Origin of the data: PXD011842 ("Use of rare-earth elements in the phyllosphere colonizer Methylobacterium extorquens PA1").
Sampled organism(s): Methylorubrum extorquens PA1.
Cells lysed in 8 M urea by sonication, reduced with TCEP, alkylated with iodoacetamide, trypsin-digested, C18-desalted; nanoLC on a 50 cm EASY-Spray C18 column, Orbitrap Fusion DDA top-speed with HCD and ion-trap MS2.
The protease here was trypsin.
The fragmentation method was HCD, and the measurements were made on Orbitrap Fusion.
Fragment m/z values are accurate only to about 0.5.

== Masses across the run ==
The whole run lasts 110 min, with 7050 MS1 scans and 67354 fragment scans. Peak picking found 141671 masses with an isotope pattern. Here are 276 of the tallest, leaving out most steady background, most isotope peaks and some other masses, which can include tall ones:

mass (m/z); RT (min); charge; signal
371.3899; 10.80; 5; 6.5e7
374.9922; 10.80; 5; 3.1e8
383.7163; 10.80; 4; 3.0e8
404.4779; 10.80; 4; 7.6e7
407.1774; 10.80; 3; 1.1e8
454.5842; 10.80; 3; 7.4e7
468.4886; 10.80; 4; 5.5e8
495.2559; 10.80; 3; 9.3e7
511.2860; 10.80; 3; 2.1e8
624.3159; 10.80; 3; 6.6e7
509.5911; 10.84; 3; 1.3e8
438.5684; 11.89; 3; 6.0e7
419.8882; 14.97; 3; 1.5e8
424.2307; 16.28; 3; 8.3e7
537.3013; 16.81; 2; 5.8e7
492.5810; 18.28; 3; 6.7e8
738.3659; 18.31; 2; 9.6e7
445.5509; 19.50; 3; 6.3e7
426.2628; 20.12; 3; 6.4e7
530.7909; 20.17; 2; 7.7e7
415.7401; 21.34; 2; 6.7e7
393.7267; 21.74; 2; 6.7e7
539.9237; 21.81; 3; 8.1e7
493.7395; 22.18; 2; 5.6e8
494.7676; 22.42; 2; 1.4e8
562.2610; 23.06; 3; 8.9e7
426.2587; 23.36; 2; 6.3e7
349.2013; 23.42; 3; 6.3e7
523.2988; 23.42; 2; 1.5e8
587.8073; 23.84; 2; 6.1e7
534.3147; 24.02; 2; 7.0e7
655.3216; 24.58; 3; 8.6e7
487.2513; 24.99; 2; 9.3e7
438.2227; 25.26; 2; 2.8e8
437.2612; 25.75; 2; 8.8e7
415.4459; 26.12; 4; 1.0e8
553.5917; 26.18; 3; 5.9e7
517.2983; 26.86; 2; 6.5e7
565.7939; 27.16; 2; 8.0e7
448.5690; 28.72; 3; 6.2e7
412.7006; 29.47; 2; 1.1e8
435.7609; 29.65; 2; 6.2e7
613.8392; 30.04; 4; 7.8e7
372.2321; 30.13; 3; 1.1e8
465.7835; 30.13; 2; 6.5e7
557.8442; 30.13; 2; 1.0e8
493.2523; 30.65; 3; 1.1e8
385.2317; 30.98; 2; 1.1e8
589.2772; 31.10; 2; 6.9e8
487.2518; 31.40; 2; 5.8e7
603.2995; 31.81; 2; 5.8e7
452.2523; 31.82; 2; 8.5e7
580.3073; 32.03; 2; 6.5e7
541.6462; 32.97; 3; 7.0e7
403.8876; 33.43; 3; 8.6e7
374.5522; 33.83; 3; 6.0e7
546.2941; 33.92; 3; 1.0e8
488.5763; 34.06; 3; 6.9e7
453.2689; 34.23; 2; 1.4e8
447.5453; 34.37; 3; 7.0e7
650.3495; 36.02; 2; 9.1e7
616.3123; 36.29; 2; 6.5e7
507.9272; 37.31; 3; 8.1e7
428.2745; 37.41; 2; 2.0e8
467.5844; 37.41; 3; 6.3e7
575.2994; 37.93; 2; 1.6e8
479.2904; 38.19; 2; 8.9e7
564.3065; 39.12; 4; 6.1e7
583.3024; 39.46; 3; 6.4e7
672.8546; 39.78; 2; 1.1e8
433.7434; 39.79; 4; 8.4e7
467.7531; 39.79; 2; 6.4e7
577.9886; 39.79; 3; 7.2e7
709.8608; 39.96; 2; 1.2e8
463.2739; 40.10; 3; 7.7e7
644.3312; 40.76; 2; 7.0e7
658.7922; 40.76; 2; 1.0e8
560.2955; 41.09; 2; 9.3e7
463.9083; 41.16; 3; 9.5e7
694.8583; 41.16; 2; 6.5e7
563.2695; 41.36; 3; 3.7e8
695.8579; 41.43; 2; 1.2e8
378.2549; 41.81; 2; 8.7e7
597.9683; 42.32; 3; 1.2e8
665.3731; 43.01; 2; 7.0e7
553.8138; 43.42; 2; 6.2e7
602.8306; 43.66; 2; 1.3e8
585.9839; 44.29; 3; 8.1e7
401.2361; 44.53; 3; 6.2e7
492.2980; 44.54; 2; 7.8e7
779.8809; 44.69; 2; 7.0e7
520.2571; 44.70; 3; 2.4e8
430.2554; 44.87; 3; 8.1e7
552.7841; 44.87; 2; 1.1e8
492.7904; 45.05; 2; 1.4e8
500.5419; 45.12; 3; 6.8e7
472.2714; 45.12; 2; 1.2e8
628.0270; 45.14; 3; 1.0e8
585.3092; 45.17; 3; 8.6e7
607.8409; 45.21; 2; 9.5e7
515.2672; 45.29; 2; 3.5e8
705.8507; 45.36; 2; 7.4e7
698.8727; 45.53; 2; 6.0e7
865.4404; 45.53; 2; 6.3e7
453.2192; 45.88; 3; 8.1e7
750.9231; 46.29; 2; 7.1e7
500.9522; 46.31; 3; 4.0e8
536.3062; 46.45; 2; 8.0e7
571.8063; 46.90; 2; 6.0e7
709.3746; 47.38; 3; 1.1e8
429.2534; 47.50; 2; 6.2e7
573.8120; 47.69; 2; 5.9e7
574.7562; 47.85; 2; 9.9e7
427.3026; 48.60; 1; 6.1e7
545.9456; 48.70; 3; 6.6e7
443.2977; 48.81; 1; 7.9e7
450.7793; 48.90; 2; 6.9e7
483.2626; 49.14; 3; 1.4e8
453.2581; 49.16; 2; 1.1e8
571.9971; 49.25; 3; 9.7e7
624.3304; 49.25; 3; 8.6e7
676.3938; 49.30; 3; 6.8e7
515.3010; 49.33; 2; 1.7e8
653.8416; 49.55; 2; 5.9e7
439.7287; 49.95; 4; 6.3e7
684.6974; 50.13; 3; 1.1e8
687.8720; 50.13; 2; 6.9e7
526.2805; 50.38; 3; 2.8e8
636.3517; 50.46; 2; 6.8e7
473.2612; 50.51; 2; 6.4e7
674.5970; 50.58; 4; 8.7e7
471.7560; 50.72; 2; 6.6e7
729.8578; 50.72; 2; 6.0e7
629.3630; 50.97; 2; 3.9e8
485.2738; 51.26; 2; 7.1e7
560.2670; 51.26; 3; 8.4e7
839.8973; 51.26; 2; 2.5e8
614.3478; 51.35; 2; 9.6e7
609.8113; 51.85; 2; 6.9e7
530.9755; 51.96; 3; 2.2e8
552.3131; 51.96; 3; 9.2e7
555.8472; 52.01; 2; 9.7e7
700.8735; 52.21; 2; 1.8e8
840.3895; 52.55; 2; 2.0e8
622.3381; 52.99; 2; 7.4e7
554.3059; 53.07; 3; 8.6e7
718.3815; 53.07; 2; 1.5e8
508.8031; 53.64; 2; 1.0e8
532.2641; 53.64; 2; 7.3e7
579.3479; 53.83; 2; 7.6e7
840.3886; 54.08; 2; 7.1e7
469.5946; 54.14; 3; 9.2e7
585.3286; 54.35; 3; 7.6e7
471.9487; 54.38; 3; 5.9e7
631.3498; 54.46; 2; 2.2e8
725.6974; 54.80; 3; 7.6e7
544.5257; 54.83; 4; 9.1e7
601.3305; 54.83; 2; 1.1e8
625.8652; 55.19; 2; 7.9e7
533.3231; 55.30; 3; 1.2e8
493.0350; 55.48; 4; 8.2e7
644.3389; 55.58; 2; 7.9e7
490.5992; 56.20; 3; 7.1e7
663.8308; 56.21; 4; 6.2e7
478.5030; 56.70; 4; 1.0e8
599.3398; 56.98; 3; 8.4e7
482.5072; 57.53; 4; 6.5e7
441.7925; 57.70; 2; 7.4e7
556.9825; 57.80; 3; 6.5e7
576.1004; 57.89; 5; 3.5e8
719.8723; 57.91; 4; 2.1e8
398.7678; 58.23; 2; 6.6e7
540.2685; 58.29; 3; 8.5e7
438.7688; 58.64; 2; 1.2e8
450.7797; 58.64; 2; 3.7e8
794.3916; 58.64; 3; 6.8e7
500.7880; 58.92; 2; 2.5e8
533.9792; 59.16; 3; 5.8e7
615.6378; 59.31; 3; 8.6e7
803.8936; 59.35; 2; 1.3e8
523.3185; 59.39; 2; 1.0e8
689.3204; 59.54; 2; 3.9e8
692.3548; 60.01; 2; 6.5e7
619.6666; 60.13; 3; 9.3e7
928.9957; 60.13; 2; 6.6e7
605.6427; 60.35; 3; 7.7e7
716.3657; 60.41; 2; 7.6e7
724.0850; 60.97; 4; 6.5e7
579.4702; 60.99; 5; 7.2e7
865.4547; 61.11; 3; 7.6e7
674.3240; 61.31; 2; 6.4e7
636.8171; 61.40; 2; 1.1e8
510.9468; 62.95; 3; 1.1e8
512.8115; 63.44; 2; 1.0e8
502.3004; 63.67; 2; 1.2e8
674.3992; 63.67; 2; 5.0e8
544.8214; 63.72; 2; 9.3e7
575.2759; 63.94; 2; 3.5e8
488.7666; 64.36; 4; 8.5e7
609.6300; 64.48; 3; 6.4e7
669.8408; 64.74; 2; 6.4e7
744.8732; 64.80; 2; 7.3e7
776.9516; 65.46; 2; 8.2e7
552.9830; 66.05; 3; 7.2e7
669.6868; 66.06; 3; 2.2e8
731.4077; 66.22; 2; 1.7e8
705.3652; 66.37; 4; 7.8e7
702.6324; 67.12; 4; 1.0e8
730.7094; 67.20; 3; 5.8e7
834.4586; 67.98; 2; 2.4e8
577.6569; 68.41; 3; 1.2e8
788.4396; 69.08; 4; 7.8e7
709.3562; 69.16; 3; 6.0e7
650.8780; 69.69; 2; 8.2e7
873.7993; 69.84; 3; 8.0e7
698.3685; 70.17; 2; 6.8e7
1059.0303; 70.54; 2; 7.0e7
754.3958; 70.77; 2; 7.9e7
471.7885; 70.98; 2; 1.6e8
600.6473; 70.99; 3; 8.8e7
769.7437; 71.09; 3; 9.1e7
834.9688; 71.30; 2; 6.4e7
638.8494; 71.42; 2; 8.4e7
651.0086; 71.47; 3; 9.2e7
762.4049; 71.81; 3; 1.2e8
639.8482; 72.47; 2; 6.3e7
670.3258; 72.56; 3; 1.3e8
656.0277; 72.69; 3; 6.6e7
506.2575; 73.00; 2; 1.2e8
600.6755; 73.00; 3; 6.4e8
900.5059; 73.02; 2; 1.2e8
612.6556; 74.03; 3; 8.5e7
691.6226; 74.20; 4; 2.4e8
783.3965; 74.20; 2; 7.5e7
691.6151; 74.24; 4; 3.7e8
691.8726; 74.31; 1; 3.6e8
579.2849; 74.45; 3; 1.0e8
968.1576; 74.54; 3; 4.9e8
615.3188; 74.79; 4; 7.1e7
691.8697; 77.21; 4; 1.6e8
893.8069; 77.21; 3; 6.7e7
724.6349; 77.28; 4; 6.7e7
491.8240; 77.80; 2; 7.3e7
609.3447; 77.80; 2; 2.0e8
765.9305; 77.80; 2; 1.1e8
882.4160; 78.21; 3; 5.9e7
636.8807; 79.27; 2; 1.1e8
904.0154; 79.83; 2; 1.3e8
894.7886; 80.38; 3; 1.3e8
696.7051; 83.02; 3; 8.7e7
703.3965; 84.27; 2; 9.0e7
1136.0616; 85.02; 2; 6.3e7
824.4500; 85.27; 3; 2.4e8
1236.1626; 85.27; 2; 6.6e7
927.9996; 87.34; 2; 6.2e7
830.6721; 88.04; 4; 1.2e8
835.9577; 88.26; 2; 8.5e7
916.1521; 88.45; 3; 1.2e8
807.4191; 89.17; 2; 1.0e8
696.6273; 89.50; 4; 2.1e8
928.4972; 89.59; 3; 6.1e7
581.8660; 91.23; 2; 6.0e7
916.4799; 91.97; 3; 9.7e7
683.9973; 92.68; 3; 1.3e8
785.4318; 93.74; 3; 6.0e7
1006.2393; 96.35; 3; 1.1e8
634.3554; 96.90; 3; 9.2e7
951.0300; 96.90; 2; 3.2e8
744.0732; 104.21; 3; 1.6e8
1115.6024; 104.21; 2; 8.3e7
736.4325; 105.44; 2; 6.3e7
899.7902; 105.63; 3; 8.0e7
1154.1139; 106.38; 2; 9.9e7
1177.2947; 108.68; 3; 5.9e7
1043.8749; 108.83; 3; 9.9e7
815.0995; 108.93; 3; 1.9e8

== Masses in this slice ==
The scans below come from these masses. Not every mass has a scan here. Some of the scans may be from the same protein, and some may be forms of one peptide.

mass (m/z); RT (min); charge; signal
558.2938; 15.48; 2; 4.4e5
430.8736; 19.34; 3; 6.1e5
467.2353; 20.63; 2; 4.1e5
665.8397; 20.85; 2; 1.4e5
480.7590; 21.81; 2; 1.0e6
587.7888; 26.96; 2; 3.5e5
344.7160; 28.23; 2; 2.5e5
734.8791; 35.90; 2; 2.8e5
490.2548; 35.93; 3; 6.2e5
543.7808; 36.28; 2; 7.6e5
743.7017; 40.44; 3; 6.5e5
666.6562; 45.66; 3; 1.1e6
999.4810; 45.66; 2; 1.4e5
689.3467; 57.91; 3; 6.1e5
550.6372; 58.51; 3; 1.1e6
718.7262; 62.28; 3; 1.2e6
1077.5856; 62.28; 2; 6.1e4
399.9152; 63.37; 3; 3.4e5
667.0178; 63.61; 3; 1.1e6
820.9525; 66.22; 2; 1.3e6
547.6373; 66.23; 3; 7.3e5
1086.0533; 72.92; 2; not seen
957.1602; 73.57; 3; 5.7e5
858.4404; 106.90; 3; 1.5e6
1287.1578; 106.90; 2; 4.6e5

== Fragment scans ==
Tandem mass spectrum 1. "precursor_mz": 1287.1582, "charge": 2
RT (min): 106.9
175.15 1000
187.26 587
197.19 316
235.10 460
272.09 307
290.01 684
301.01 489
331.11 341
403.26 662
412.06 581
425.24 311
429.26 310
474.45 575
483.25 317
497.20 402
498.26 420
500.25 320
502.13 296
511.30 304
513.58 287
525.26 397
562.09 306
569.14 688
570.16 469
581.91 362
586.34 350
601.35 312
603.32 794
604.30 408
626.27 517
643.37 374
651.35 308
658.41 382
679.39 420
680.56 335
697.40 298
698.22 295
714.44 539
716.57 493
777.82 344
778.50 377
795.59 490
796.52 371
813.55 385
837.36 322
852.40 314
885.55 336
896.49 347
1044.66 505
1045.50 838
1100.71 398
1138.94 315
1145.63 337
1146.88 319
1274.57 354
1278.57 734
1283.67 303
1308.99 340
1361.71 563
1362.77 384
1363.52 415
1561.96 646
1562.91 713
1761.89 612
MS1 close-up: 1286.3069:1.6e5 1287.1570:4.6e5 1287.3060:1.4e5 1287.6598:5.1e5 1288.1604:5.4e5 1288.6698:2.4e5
Interpretation: TLADNAGAVAQSLSETGTGLIEALDR
Estimated confidence: 0.99
Runners-up: -
From: Apolipoprotein A1/A4/E (KEC54_25680, A0AAX3WDI4, Methylorubrum extorquens)
Marked peaks: 175.15 y1, 187.26 a2, 197.19 b2-18, 403.26 y3, 474.45 y4, 498.26 b5-17, 586.34 b6, 603.32 y5, 604.30 y5+i, 643.37 b7, 697.40 b8-17, 714.44 b8, 716.57 y6, 813.55 b9, 1044.66 y10, 1145.63 y11, 1274.57 y12, 1278.57 precursor-18^2, 1361.71 y13, 1362.77 y13+i, 1561.96 y15, 1562.91 y15+i

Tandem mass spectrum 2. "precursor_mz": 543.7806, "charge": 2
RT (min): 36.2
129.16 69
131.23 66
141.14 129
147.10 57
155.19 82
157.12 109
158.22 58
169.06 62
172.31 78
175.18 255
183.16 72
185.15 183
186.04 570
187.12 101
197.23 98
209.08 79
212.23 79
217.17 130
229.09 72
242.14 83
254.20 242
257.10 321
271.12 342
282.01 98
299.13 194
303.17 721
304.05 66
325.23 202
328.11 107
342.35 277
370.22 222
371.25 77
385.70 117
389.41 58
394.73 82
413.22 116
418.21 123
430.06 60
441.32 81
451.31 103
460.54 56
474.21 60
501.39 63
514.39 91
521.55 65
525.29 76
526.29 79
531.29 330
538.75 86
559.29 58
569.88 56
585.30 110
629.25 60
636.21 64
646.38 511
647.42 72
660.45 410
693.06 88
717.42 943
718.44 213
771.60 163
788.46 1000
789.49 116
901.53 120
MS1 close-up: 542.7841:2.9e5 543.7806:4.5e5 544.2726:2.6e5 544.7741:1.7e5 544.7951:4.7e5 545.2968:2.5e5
Interpretation: GGALAADLDQR
Estimated confidence: 0.99
Runners-up: -
From: Apolipoprotein A1/A4/E (KEC54_25680, A0AAX3WDI4, Methylorubrum extorquens)
Marked peaks: 157.12 y1-18, 175.18 y1, 186.04 b3, 271.12 a4, 299.13 b4, 303.17 y2, 370.22 b5, 371.25 b5+i, 394.73 y7^2, 418.21 y3, 441.32 b6, 451.31 y8^2, 531.29 y4, 629.25 y5-17, 646.38 y5, 647.42 y5+i, 717.42 y6, 718.44 y6+i, 788.46 y7, 789.49 y7+i, 901.53 y8

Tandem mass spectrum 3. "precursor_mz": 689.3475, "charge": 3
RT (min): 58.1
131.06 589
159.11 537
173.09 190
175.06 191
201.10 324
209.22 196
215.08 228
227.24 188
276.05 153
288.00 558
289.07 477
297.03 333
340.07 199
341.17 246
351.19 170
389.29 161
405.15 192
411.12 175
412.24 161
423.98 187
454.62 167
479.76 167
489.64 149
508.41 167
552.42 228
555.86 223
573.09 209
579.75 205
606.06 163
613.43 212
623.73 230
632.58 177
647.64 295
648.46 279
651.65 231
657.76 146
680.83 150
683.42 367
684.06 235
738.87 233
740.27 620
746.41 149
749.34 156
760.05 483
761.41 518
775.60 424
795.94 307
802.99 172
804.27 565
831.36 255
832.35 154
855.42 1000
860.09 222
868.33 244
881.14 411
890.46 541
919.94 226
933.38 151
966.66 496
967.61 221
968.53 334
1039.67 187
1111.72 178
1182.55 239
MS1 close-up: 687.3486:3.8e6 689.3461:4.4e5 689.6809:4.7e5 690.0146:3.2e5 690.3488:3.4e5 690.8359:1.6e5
Interpretation: SAEATGALALAAAHAGGEIDNR
Estimated confidence: 0.99
Runners-up: -
From: Apolipoprotein A1/A4/E (KEC54_25680, A0AAX3WDI4, Methylorubrum extorquens)
Marked peaks: 131.06 a2, 159.11 b2, 175.06 y1, 288.00 b3, 341.17 b4-18, 555.86 y11^2, 647.64 y13^2, 740.27 y15^2, 760.05 y7, 775.60 y16^2 or b18^2, 804.27 y17^2, 831.36 y8, 832.35 y8+i, 890.46 y19^2, 968.53 y9, 1039.67 y10

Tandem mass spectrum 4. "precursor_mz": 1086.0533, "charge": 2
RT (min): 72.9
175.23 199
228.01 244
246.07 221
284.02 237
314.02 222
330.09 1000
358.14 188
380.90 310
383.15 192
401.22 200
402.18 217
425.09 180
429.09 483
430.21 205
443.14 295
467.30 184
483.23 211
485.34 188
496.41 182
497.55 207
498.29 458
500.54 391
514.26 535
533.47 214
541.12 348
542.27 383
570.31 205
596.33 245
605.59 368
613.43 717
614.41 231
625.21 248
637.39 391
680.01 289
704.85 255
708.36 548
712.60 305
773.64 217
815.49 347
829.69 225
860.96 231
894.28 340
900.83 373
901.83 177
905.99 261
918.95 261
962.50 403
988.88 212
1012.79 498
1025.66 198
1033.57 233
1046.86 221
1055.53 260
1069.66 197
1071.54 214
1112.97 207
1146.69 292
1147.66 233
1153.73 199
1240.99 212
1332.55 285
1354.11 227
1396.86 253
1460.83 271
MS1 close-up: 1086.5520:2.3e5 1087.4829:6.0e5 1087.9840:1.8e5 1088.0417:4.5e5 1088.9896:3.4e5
Interpretation: VDDVIAVQGGALASNLDTAGER
Estimated confidence: 0.99
Runners-up: -
From: Apolipoprotein A1/A4/E (KEC54_25680, A0AAX3WDI4, Methylorubrum extorquens)
Marked peaks: 175.23 y1, 330.09 b3, 401.22 a4, 429.09 b4, 514.26 a5, 533.47 y5, 542.27 b5, 613.43 b6, 614.41 b6+i, 712.60 b7, 815.49 y17^2, 962.50 y9, 1025.66 b11, 1033.57 y10, 1146.69 y11, 1147.66 y11+i

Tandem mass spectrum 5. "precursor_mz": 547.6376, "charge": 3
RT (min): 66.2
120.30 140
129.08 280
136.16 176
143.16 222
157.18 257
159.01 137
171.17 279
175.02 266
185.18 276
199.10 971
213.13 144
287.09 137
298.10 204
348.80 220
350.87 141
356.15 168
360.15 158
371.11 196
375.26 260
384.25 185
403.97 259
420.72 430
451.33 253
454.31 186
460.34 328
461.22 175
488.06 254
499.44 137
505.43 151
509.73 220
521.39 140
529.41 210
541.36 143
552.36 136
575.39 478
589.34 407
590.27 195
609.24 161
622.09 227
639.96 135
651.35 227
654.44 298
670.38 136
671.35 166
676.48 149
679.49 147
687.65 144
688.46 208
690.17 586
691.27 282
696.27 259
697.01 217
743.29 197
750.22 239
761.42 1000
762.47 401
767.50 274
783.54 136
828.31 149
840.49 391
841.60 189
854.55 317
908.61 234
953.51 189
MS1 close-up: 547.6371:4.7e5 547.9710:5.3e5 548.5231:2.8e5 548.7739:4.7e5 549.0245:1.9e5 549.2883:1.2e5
Interpretation: IIAVQGNALADSLAER
Estimated confidence: 0.99
Runners-up: -
From: Apolipoprotein A1/A4/E (KEC54_25680, A0AAX3WDI4, Methylorubrum extorquens)
Marked peaks: 175.02 y1, 199.10 a2, 287.09 y2-17, 298.10 b3, 375.26 y3, 384.25 b8^2, 575.39 y5, 690.17 y6, 691.27 y6+i, 696.27 b7, 761.42 y7, 762.47 y7+i, 767.50 b8

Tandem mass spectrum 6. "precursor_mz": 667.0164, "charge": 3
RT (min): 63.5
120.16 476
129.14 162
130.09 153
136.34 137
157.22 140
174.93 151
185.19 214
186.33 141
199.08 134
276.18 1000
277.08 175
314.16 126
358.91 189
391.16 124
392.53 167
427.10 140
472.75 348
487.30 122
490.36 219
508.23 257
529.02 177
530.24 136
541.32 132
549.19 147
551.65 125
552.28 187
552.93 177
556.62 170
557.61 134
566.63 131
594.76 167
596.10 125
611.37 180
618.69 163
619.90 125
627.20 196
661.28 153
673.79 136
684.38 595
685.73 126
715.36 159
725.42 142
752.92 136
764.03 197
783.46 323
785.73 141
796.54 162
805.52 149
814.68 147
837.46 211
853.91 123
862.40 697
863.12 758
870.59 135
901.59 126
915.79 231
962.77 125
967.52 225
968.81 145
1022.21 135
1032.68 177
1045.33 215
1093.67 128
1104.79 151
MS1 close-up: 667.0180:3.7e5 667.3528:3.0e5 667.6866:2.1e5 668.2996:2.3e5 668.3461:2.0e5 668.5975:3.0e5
Interpretation: RAAEIGESFAALVGHVDTR
Estimated confidence: 0.99
Runners-up: -
From: Apolipoprotein A1/A4/E (KEC54_25680, A0AAX3WDI4, Methylorubrum extorquens)
Marked peaks: 120.16 imm. F, 129.14 a1, 157.22 y1-18, 276.18 y2, 391.16 y3, 487.30 y14^3, 490.36 y4, 541.32 b5, 552.28 b11^2, 627.20 y5, 661.28 precursor-18^3, 684.38 y6, 783.46 y7, 862.40 b17^2, 967.52 y9, 1032.68 b10

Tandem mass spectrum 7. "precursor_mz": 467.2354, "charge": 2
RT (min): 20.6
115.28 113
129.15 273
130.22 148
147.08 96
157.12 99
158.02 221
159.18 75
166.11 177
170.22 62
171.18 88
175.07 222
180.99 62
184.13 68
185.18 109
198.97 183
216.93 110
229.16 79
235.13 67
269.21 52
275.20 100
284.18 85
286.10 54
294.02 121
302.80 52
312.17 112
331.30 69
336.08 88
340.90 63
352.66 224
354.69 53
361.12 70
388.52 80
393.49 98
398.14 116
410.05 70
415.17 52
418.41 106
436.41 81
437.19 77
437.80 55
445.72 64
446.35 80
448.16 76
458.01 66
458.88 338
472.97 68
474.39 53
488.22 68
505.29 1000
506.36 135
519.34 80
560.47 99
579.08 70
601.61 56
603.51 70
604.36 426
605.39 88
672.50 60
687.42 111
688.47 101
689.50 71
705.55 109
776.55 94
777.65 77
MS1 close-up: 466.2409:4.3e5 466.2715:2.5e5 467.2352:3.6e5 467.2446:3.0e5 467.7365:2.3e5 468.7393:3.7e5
Interpretation: ESIVGSADR
Estimated confidence: 0.99
Runners-up: -
From: Apolipoprotein A1/A4/E (KEC54_25680, A0AAX3WDI4, Methylorubrum extorquens)
Marked peaks: 157.12 y1-18, 158.02 y1-17, 175.07 y1, 198.97 b2-18, 216.93 b2, 302.80 y6^2, 312.17 b3-18, 361.12 y3, 448.16 y4, 488.22 y5-17, 505.29 y5, 506.36 y5+i, 604.36 y6, 605.39 y6+i

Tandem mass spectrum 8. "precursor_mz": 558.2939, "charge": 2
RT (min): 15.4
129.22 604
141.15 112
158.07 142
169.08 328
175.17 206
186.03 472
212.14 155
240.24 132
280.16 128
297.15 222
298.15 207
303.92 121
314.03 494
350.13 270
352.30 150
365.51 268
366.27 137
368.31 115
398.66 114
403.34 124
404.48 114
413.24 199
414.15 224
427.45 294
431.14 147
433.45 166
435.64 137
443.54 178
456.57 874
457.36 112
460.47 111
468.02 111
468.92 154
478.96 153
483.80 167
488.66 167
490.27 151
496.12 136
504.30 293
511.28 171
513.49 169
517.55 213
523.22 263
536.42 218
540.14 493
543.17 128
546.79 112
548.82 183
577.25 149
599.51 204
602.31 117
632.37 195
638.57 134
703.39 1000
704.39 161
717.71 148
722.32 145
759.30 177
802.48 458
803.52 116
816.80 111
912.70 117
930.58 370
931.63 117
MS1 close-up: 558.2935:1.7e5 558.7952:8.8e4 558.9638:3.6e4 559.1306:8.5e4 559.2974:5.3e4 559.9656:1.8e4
Interpretation: GQQVAQTVER
Estimated confidence: 0.99
Runners-up: -
From: Apolipoprotein A1/A4/E (KEC54_25680, A0AAX3WDI4, Methylorubrum extorquens)
Marked peaks: 158.07 a2 or y1-17, 169.08 b2-17, 175.17 y1, 186.03 b2, 297.15 b3-17, 314.03 b3, 352.30 y6^2, 403.34 y3, 413.24 b4, 504.30 y4, 632.37 y5, 703.39 y6, 704.39 y6+i, 802.48 y7, 803.52 y7+i, 930.58 y8, 931.63 y8+i

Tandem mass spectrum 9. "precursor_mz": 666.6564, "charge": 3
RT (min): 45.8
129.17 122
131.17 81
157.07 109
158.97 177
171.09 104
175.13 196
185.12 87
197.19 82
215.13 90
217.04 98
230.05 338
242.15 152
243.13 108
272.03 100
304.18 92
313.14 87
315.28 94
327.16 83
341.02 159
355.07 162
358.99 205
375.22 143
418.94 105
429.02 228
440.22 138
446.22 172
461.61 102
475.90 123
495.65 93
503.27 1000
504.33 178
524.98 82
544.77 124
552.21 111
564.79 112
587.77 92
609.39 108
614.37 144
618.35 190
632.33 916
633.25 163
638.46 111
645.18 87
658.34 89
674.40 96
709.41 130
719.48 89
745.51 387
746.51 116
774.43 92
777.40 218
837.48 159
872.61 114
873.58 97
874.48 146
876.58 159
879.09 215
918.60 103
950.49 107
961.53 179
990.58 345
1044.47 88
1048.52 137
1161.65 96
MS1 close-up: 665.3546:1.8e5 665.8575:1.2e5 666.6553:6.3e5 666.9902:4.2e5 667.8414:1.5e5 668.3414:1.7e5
Interpretation: GAIAGSHENLSSELEGAAER
Estimated confidence: 0.99
Runners-up: -
From: Apolipoprotein A1/A4/E (KEC54_25680, A0AAX3WDI4, Methylorubrum extorquens)
Marked peaks: 129.17 b2, 175.13 y1, 242.15 b3, 304.18 y2, 313.14 b4, 375.22 y3, 446.22 y4, 475.90 b10^2, 503.27 y5, 504.33 y5+i, 524.98 y10^2, 632.33 y6, 633.25 y6+i, 638.46 y12^2, 745.51 y7, 746.51 y7+i, 837.48 b9, 874.48 y8, 879.09 y17^2, 950.49 b10, 961.53 y9, 1048.52 y10, 1161.65 y11

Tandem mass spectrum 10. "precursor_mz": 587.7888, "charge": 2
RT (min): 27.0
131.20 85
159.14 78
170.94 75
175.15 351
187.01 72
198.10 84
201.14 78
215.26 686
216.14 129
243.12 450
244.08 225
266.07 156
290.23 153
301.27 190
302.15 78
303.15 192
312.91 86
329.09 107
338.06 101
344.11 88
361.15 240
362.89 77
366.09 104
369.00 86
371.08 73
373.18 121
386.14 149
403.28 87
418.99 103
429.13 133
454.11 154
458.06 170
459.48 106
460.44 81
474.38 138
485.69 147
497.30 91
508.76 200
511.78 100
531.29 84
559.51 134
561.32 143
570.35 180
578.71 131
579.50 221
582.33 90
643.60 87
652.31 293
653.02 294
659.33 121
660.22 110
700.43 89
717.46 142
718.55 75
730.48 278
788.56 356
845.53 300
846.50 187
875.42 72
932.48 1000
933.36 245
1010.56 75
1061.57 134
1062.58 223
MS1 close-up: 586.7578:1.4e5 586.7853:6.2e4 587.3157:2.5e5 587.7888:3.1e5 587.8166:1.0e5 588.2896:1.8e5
Interpretation: IEGSAQDIADR
Estimated confidence: 0.99
Runners-up: -
From: Apolipoprotein A1/A4/E (KEC54_25680, A0AAX3WDI4, Methylorubrum extorquens)
Marked peaks: 175.15 y1, 215.26 a2, 243.12 b2, 290.23 y2, 344.11 y3-17, 361.15 y3, 458.06 b5 or y9-18^2, 474.38 y4, 531.29 y10^2, 578.71 precursor-18^2, 717.46 y6, 718.55 y6+i, 788.56 y7, 875.42 y8, 932.48 y9, 933.36 y9+i, 1061.57 y10

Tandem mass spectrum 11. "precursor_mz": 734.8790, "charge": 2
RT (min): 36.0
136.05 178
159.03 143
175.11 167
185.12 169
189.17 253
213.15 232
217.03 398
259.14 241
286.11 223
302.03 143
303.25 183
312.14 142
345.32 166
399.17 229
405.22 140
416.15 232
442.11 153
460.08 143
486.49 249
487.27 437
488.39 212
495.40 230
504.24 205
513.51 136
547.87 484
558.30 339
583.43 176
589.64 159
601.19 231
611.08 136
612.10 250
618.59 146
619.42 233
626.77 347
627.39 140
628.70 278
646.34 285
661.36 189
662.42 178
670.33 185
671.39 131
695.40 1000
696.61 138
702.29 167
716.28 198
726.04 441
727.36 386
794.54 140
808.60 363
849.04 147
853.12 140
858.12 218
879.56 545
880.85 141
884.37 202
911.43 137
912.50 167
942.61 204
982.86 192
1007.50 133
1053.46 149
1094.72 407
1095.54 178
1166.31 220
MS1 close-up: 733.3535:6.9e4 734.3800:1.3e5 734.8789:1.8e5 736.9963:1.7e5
Interpretation: SESASQALHAAIQR
Estimated confidence: 0.99
Runners-up: -
From: Apolipoprotein A1/A4/E (KEC54_25680, A0AAX3WDI4, Methylorubrum extorquens)
Marked peaks: 175.11 y1, 189.17 a2, 217.03 b2, 286.11 b3-18 or y2-17, 303.25 y2, 399.17 y3-17, 416.15 y3, 487.27 y4, 504.24 y9^2, 547.87 y10^2, 558.30 y5, 583.43 y11^2, 626.77 y12^2, 661.36 b7, 695.40 y6, 726.04 precursor-18^2, 808.60 y7, 879.56 y8, 911.43 b9, 1007.50 y9, 1053.46 b11, 1094.72 y10, 1095.54 y10+i

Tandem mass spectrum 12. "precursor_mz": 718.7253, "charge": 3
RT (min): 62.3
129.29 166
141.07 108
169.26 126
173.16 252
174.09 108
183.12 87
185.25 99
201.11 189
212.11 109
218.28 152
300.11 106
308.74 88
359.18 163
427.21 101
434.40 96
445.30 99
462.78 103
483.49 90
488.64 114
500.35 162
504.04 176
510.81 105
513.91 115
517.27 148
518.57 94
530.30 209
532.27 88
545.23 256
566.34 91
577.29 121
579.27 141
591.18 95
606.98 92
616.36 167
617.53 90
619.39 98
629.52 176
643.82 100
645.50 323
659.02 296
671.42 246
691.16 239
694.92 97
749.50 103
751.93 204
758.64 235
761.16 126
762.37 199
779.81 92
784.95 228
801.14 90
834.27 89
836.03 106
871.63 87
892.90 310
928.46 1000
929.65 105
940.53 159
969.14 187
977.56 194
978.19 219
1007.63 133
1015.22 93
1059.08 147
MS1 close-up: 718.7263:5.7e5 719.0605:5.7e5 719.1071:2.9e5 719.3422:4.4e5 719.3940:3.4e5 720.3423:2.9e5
Interpretation: SLVANDDRQNIGILQQTLR
Estimated confidence: 0.99
Runners-up: -
From: Apolipoprotein A1/A4/E (KEC54_25680, A0AAX3WDI4, Methylorubrum extorquens)
Marked peaks: 173.16 a2, 183.12 b2-18, 201.11 b2, 300.11 b3, 500.35 b9^2 or y4-17, 517.27 y4, 645.50 y5, 758.64 y6, 871.63 y7, 892.90 y15^2, 928.46 y8, 929.65 y8+i, 977.56 y17^2

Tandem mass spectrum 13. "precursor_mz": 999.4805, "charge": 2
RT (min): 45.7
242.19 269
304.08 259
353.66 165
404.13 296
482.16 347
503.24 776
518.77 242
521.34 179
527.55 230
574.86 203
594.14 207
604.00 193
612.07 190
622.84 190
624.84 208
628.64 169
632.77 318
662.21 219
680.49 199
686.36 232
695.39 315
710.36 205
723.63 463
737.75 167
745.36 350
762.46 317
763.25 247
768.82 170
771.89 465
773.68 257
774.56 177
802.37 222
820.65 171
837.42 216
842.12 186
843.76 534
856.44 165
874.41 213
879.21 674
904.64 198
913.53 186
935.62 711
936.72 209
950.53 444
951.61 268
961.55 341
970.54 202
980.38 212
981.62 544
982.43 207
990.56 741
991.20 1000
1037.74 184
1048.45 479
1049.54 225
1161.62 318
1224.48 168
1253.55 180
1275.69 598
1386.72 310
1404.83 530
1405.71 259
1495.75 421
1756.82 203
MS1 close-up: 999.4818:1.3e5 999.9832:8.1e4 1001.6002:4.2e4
Same neutral mass as scan 9, in a different charge state and at about the same time. The peaks in common include that scan's y2, y5, y7, y8, y9, y10, y11 and y17^2.
Interpretation: GAIAGSHENLSSELEGAAER
Estimated confidence: 0.99
Runners-up: -
From: Apolipoprotein A1/A4/E (KEC54_25680, A0AAX3WDI4, Methylorubrum extorquens)
Marked peaks: 242.19 b3, 304.08 y2, 503.24 y5, 594.14 b7, 695.39 a8, 723.63 b8, 745.36 y7, 837.42 b9, 843.76 y16^2, 856.44 y8-18, 874.41 y8, 879.21 y17^2, 935.62 y18^2, 950.53 b10, 951.61 b10+i, 961.55 y9, 990.56 precursor-18^2, 1037.74 b11, 1048.45 y10, 1049.54 y10+i, 1161.62 y11, 1253.55 b13, 1275.69 y12, 1404.83 y13, 1405.71 y13+i, 1495.75 b15, 1756.82 y17

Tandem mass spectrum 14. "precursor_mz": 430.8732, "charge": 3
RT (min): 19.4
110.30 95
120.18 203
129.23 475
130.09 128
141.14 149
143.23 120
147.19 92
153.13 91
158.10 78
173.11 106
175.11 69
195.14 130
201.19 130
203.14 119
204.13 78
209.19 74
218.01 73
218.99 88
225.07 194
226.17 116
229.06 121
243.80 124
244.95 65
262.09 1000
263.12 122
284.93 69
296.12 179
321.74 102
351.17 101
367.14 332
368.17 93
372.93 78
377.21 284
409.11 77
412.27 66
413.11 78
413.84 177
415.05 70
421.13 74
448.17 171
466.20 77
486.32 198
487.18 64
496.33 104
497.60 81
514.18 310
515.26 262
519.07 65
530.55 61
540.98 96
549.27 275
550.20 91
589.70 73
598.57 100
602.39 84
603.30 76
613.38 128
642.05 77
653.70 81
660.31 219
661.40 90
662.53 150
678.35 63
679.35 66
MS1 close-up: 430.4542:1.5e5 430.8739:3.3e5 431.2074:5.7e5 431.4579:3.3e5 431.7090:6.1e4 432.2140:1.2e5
Interpretation: SHAAFVETADSR
Estimated confidence: 0.99
Runners-up: -
From: Apolipoprotein A1/A4/E (KEC54_25680, A0AAX3WDI4, Methylorubrum extorquens)
Marked peaks: 120.18 imm. F, 158.10 y1-17, 175.11 y1, 225.07 b2, 262.09 y2, 296.12 b3, 367.14 b4, 368.17 b4+i, 377.21 y3, 448.17 y4, 514.18 b5, 549.27 y5, 550.20 y5+i, 602.39 y11^2, 613.38 b6, 678.35 y6

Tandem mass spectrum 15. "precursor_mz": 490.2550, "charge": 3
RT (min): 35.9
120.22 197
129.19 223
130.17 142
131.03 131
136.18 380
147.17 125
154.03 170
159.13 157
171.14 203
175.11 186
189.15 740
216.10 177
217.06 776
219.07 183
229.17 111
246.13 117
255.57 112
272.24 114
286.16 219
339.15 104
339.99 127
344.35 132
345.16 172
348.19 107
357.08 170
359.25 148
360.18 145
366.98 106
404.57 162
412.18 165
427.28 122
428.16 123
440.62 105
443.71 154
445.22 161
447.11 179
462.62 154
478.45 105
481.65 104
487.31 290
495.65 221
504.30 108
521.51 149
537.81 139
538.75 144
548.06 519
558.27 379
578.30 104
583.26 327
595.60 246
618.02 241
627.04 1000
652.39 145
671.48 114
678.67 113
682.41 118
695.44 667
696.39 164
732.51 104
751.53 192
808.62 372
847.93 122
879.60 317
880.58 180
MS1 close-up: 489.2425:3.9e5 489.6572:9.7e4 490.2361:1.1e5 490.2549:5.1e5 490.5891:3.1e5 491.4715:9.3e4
Same neutral mass as scan 11, at another charge and at about the same time. Recurring here: that scan's y5, y6, y7, y8, y9^2, y10^2, y11^2 and y12^2.
Interpretation: SESASQALHAAIQR
Estimated confidence: 0.99
Runners-up: -
From: Apolipoprotein A1/A4/E (KEC54_25680, A0AAX3WDI4, Methylorubrum extorquens)
Marked peaks: 175.11 y1, 189.15 a2, 217.06 b2, 286.16 b3-18 or y2-17, 487.31 y4, 504.30 y9^2, 548.06 y10^2, 558.27 y5, 583.26 y11^2, 627.04 y12^2, 695.44 y6, 696.39 y6+i, 808.62 y7, 879.60 y8, 880.58 y8+i

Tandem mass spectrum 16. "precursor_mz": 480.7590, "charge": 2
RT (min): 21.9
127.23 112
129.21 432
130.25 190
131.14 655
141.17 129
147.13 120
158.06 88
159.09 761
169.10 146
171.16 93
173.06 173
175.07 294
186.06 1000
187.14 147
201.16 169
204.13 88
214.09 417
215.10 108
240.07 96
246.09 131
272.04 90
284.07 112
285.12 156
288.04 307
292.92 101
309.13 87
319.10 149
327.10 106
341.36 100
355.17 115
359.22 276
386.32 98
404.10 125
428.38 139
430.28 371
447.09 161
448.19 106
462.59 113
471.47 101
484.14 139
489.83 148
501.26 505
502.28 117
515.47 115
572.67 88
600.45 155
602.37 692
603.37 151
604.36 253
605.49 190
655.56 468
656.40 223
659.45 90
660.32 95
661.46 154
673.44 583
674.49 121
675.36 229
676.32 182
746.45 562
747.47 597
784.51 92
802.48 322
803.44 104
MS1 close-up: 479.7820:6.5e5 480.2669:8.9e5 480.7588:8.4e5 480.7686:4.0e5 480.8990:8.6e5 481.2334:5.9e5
Interpretation: SAEATAALAR
Estimated confidence: 0.99
Runners-up: -
From: Apolipoprotein A1/A4/E (KEC54_25680, A0AAX3WDI4, Methylorubrum extorquens)
Marked peaks: 131.14 a2, 158.06 y1-17, 159.09 b2, 175.07 y1, 246.09 y2, 288.04 b3, 359.22 y3 or b4, 430.28 y4, 501.26 y5, 502.28 y5+i, 602.37 y6, 603.37 y6+i, 673.44 y7, 674.49 y7+i, 802.48 y8, 803.44 y8+i

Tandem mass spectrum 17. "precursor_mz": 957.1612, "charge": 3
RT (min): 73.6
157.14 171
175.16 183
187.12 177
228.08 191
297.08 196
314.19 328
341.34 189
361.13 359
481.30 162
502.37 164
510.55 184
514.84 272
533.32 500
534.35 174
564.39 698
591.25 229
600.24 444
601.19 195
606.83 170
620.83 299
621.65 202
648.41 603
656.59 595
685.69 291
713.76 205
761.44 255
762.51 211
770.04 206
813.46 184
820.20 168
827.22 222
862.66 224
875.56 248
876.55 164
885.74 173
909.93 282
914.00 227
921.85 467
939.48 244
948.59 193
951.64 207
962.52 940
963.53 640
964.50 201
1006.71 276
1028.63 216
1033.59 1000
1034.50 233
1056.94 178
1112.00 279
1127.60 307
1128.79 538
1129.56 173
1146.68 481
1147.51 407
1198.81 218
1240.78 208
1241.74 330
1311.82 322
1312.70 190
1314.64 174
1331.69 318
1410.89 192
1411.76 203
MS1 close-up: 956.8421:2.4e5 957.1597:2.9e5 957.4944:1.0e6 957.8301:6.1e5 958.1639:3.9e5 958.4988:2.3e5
Relative to scan 4, this peptide measures about 698.37 Da heavier. Recurring here: scan 4's y1, y5, y9, y10 and y11. Moved by the same mass: scan 4's b3 to 1028.63 (b10 here), b4 to 1127.60 (b11 here), b5 to 1240.78 (b12 here), b6 to 1311.82 (b13 here), b7 to 1410.89 (b14 here).
Interpretation: IEAAASRVDDVIAVQGGALASNLDTAGER
Estimated confidence: 0.99
Runners-up: -
From: Apolipoprotein A1/A4/E (KEC54_25680, A0AAX3WDI4, Methylorubrum extorquens)
Marked peaks: 157.14 y1-18, 175.16 y1, 314.19 b3, 361.13 y3, 514.84 b10^2, 533.32 y5, 534.35 y5+i, 564.39 b11^2, 620.83 b12^2, 648.41 y6, 656.59 b13^2, 761.44 y7, 770.04 b15^2, 827.22 b17^2, 862.66 b18^2, 875.56 y8, 876.55 y8+i, 921.85 y19^2, 962.52 y9, 963.53 y9+i, 1028.63 b10, 1033.59 y10, 1034.50 y10+i, 1112.00 b23^2, 1127.60 b11, 1146.68 y11, 1147.51 y11+i, 1198.81 y24-18^2, 1240.78 b12, 1311.82 b13, 1312.70 b13+i, 1314.64 y14-17 or y27^2, 1331.69 y14, 1410.89 b14, 1411.76 b14+i

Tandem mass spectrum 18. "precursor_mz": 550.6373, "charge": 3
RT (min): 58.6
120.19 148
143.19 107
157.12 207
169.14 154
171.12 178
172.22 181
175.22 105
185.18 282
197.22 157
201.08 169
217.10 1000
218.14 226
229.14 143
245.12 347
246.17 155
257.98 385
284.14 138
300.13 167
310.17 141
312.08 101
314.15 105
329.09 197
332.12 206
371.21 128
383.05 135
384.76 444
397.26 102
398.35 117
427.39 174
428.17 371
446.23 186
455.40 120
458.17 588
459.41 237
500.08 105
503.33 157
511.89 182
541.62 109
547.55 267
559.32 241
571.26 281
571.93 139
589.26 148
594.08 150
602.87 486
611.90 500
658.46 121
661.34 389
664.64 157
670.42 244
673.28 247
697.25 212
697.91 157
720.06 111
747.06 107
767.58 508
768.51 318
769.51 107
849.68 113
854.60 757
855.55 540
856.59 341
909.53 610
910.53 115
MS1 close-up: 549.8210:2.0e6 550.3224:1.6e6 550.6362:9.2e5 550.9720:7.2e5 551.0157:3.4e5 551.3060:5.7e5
Interpretation: SGLAVEALGGHVEAIAR
Estimated confidence: 0.99
Runners-up: -
From: Apolipoprotein A1/A4/E (KEC54_25680, A0AAX3WDI4, Methylorubrum extorquens)
Marked peaks: 157.12 y1-18, 175.22 y1, 229.14 y2-17, 257.98 b3, 329.09 b4, 371.21 b8^2, 398.35 y7^2, 428.17 b5 or b10^2, 455.40 y9^2, 511.89 y10^2, 547.55 y11^2, 559.32 y5, 611.90 y12^2, 658.46 y6, 661.34 y13^2, 697.25 y14^2, 909.53 y9, 910.53 y9+i

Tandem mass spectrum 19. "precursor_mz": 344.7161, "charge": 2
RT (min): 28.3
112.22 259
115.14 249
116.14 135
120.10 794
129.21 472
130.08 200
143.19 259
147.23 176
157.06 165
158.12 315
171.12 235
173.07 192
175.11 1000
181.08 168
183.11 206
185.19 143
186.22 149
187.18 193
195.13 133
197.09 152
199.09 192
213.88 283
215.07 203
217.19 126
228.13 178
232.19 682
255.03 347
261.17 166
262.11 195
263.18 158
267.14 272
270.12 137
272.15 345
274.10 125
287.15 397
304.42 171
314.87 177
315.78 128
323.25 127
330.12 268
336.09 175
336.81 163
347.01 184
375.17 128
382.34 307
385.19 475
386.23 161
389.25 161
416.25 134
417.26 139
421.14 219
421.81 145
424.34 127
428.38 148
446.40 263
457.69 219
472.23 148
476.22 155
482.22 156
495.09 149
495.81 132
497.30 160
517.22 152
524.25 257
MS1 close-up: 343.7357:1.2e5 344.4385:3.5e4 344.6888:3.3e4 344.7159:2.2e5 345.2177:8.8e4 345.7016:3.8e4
Interpretation: unidentified

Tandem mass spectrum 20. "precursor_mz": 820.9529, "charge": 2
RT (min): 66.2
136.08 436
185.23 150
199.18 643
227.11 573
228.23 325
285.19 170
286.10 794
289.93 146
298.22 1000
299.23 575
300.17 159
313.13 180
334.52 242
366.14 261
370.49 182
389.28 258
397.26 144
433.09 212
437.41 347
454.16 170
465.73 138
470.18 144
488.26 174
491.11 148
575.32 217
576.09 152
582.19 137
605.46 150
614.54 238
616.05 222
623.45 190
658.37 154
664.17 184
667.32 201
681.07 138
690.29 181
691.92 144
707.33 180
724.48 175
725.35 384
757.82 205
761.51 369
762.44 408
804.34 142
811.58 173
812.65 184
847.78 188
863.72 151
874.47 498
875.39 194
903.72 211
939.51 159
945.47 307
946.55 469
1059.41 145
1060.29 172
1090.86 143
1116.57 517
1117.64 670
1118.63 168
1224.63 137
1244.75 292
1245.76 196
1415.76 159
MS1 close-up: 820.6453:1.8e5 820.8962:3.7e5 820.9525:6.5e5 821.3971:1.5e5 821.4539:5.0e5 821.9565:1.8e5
The same neutral mass as scan 5, in a different charge state and at about the same time. Recurring here: scan 5's b3, y5, y6 and y7.
Interpretation: IIAVQGNALADSLAER
Estimated confidence: 0.99
Runners-up: -
From: Apolipoprotein A1/A4/E (KEC54_25680, A0AAX3WDI4, Methylorubrum extorquens)
Marked peaks: 199.18 a2, 227.11 b2, 298.22 b3, 397.26 b4, 470.18 y4-18, 488.26 y4, 575.32 y5, 690.29 y6, 761.51 y7, 874.47 y8, 875.39 y8+i, 945.47 y9, 1059.41 y10, 1116.57 y11, 1244.75 y12, 1245.76 y12+i

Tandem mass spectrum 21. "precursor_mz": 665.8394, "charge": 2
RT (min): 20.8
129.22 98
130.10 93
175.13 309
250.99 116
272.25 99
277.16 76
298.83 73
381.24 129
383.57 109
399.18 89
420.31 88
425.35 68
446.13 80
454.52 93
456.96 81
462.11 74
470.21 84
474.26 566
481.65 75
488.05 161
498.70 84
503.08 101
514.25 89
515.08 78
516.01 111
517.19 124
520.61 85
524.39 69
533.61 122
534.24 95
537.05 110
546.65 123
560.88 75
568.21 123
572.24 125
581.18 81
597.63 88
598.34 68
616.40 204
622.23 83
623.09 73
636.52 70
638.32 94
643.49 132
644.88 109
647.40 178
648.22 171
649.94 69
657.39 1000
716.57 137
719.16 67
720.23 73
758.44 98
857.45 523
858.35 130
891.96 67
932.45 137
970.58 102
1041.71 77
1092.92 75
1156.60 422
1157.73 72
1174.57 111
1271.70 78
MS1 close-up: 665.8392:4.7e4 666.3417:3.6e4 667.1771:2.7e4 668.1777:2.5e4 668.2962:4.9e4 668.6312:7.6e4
Against scan 10, this peptide measures about 156.10 Da heavier. Shared peaks include scan 10's y1, y4 and y9. Shifted by that mass: that scan's b2 to 399.18 (b3 here).
Interpretation: RIEGSAQDIADR
Estimated confidence: 0.99
Runners-up: -
From: Apolipoprotein A1/A4/E (KEC54_25680, A0AAX3WDI4, Methylorubrum extorquens)
Marked peaks: 129.22 a1, 175.13 y1, 381.24 b3-18, 399.18 b3, 474.26 y4, 572.24 y5-17, 857.45 b8, 858.35 b8+i, 932.45 y9, 970.58 b9, 1041.71 b10, 1156.60 b11, 1157.73 b11+i, 1174.57 y11

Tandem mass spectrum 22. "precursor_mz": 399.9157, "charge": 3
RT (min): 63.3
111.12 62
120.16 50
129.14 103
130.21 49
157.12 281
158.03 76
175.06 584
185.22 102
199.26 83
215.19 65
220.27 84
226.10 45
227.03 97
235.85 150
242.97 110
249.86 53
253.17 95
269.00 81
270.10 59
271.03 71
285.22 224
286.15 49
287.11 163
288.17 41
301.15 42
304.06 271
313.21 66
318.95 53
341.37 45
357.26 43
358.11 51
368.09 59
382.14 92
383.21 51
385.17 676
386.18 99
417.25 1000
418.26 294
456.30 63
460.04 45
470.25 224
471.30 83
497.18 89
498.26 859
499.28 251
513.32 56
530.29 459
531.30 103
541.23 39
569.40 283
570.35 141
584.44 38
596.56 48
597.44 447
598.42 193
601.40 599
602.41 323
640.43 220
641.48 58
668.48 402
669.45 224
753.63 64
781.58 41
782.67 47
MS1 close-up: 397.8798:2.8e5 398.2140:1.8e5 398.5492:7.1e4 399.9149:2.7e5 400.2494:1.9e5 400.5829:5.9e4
Interpretation: IRDLVALLER
Estimated confidence: 0.99
Runners-up: -
From: Apolipoprotein A1/A4/E (KEC54_25680, A0AAX3WDI4, Methylorubrum extorquens)
Marked peaks: 157.12 y1-18, 175.06 y1, 253.17 b2-17, 287.11 y2-17, 301.15 y5^2, 304.06 y2, 357.26 a3, 385.17 b3, 386.18 b3+i, 417.25 y3, 418.26 y3+i, 470.25 a4, 498.26 b4, 499.28 b4+i, 513.32 y4-17, 530.29 y4, 531.30 y4+i, 597.44 b5, 598.42 b5+i, 601.40 y5, 668.48 b6, 669.45 b6+i, 781.58 b7

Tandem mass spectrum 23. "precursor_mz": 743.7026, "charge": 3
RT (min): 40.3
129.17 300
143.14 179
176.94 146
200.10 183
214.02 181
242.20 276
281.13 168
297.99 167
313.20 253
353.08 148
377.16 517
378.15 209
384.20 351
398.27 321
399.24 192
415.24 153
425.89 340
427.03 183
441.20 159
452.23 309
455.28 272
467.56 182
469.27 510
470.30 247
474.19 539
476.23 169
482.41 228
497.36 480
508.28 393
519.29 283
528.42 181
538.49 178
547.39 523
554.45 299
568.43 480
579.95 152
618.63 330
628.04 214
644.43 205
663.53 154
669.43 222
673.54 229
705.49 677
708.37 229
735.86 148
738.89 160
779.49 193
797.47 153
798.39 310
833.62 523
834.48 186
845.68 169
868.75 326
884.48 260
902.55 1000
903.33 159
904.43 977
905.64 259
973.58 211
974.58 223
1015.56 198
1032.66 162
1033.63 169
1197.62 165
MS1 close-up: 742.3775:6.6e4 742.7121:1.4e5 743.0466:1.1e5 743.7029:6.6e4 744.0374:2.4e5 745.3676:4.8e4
Interpretation: MLHVAEETSGAAQAQSAAVTTR
Estimated confidence: 0.90
Runners-up: -
From: a variant or close relative of Apolipoprotein A1/A4/E (KEC54_25680, A0AAX3WDI4, Methylorubrum extorquens)
Marked peaks: 377.16 y3, 476.23 y4, 528.42 b10^2, 547.39 y5, 618.63 y6, 663.53 b13^2 or b6-18, 705.49 y7, 797.47 b16-18^2, 833.62 y8, 834.48 y8+i, 868.75 b18-18^2, 904.43 y9, 1015.56 y10-17, 1032.66 y10, 1197.62 b12

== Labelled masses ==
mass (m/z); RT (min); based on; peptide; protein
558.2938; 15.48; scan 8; GQQVAQTVER; Apolipoprotein A1/A4/E (A0AAX3WDI4)
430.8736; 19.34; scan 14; SHAAFVETADSR; Apolipoprotein A1/A4/E (A0AAX3WDI4)
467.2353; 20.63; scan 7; ESIVGSADR; Apolipoprotein A1/A4/E (A0AAX3WDI4)
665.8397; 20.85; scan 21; RIEGSAQDIADR; Apolipoprotein A1/A4/E (A0AAX3WDI4)
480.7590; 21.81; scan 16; SAEATAALAR; Apolipoprotein A1/A4/E (A0AAX3WDI4)
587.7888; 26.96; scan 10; IEGSAQDIADR; Apolipoprotein A1/A4/E (A0AAX3WDI4)
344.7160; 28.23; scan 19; unknown; -
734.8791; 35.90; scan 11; SESASQALHAAIQR; Apolipoprotein A1/A4/E (A0AAX3WDI4)
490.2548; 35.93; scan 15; SESASQALHAAIQR; Apolipoprotein A1/A4/E (A0AAX3WDI4)
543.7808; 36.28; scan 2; GGALAADLDQR; Apolipoprotein A1/A4/E (A0AAX3WDI4)
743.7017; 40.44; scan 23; MLHVAEETSGAAQAQSAAVTTR; a variant or close relative of Apolipoprotein A1/A4/E (A0AAX3WDI4)
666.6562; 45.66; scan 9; GAIAGSHENLSSELEGAAER; Apolipoprotein A1/A4/E (A0AAX3WDI4)
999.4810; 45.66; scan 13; GAIAGSHENLSSELEGAAER; Apolipoprotein A1/A4/E (A0AAX3WDI4)
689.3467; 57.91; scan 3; SAEATGALALAAAHAGGEIDNR; Apolipoprotein A1/A4/E (A0AAX3WDI4)
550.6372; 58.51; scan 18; SGLAVEALGGHVEAIAR; Apolipoprotein A1/A4/E (A0AAX3WDI4)
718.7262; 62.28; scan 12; SLVANDDRQNIGILQQTLR; Apolipoprotein A1/A4/E (A0AAX3WDI4)
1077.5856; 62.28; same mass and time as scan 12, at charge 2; SLVANDDRQNIGILQQTLR; Apolipoprotein A1/A4/E (A0AAX3WDI4)
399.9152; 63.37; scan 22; IRDLVALLER; Apolipoprotein A1/A4/E (A0AAX3WDI4)
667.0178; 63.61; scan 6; RAAEIGESFAALVGHVDTR; Apolipoprotein A1/A4/E (A0AAX3WDI4)
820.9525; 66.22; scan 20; IIAVQGNALADSLAER; Apolipoprotein A1/A4/E (A0AAX3WDI4)
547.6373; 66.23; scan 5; IIAVQGNALADSLAER; Apolipoprotein A1/A4/E (A0AAX3WDI4)
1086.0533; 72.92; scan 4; VDDVIAVQGGALASNLDTAGER; Apolipoprotein A1/A4/E (A0AAX3WDI4)
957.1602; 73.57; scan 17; IEAAASRVDDVIAVQGGALASNLDTAGER; Apolipoprotein A1/A4/E (A0AAX3WDI4)
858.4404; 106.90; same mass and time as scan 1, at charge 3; TLADNAGAVAQSLSETGTGLIEALDR; Apolipoprotein A1/A4/E (A0AAX3WDI4)
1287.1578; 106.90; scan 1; TLADNAGAVAQSLSETGTGLIEALDR; Apolipoprotein A1/A4/E (A0AAX3WDI4)

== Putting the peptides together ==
- Scans 1, 2, 3, 4, 5, 6, 7, 8, 9, 10, 11, 12, 13, 14, 15, 16, 17, 18, 20, 21, 22 and 23: 19 peptides of Apolipoprotein A1/A4/E (KEC54_25680, A0AAX3WDI4, Methylorubrum extorquens) or of its close relatives.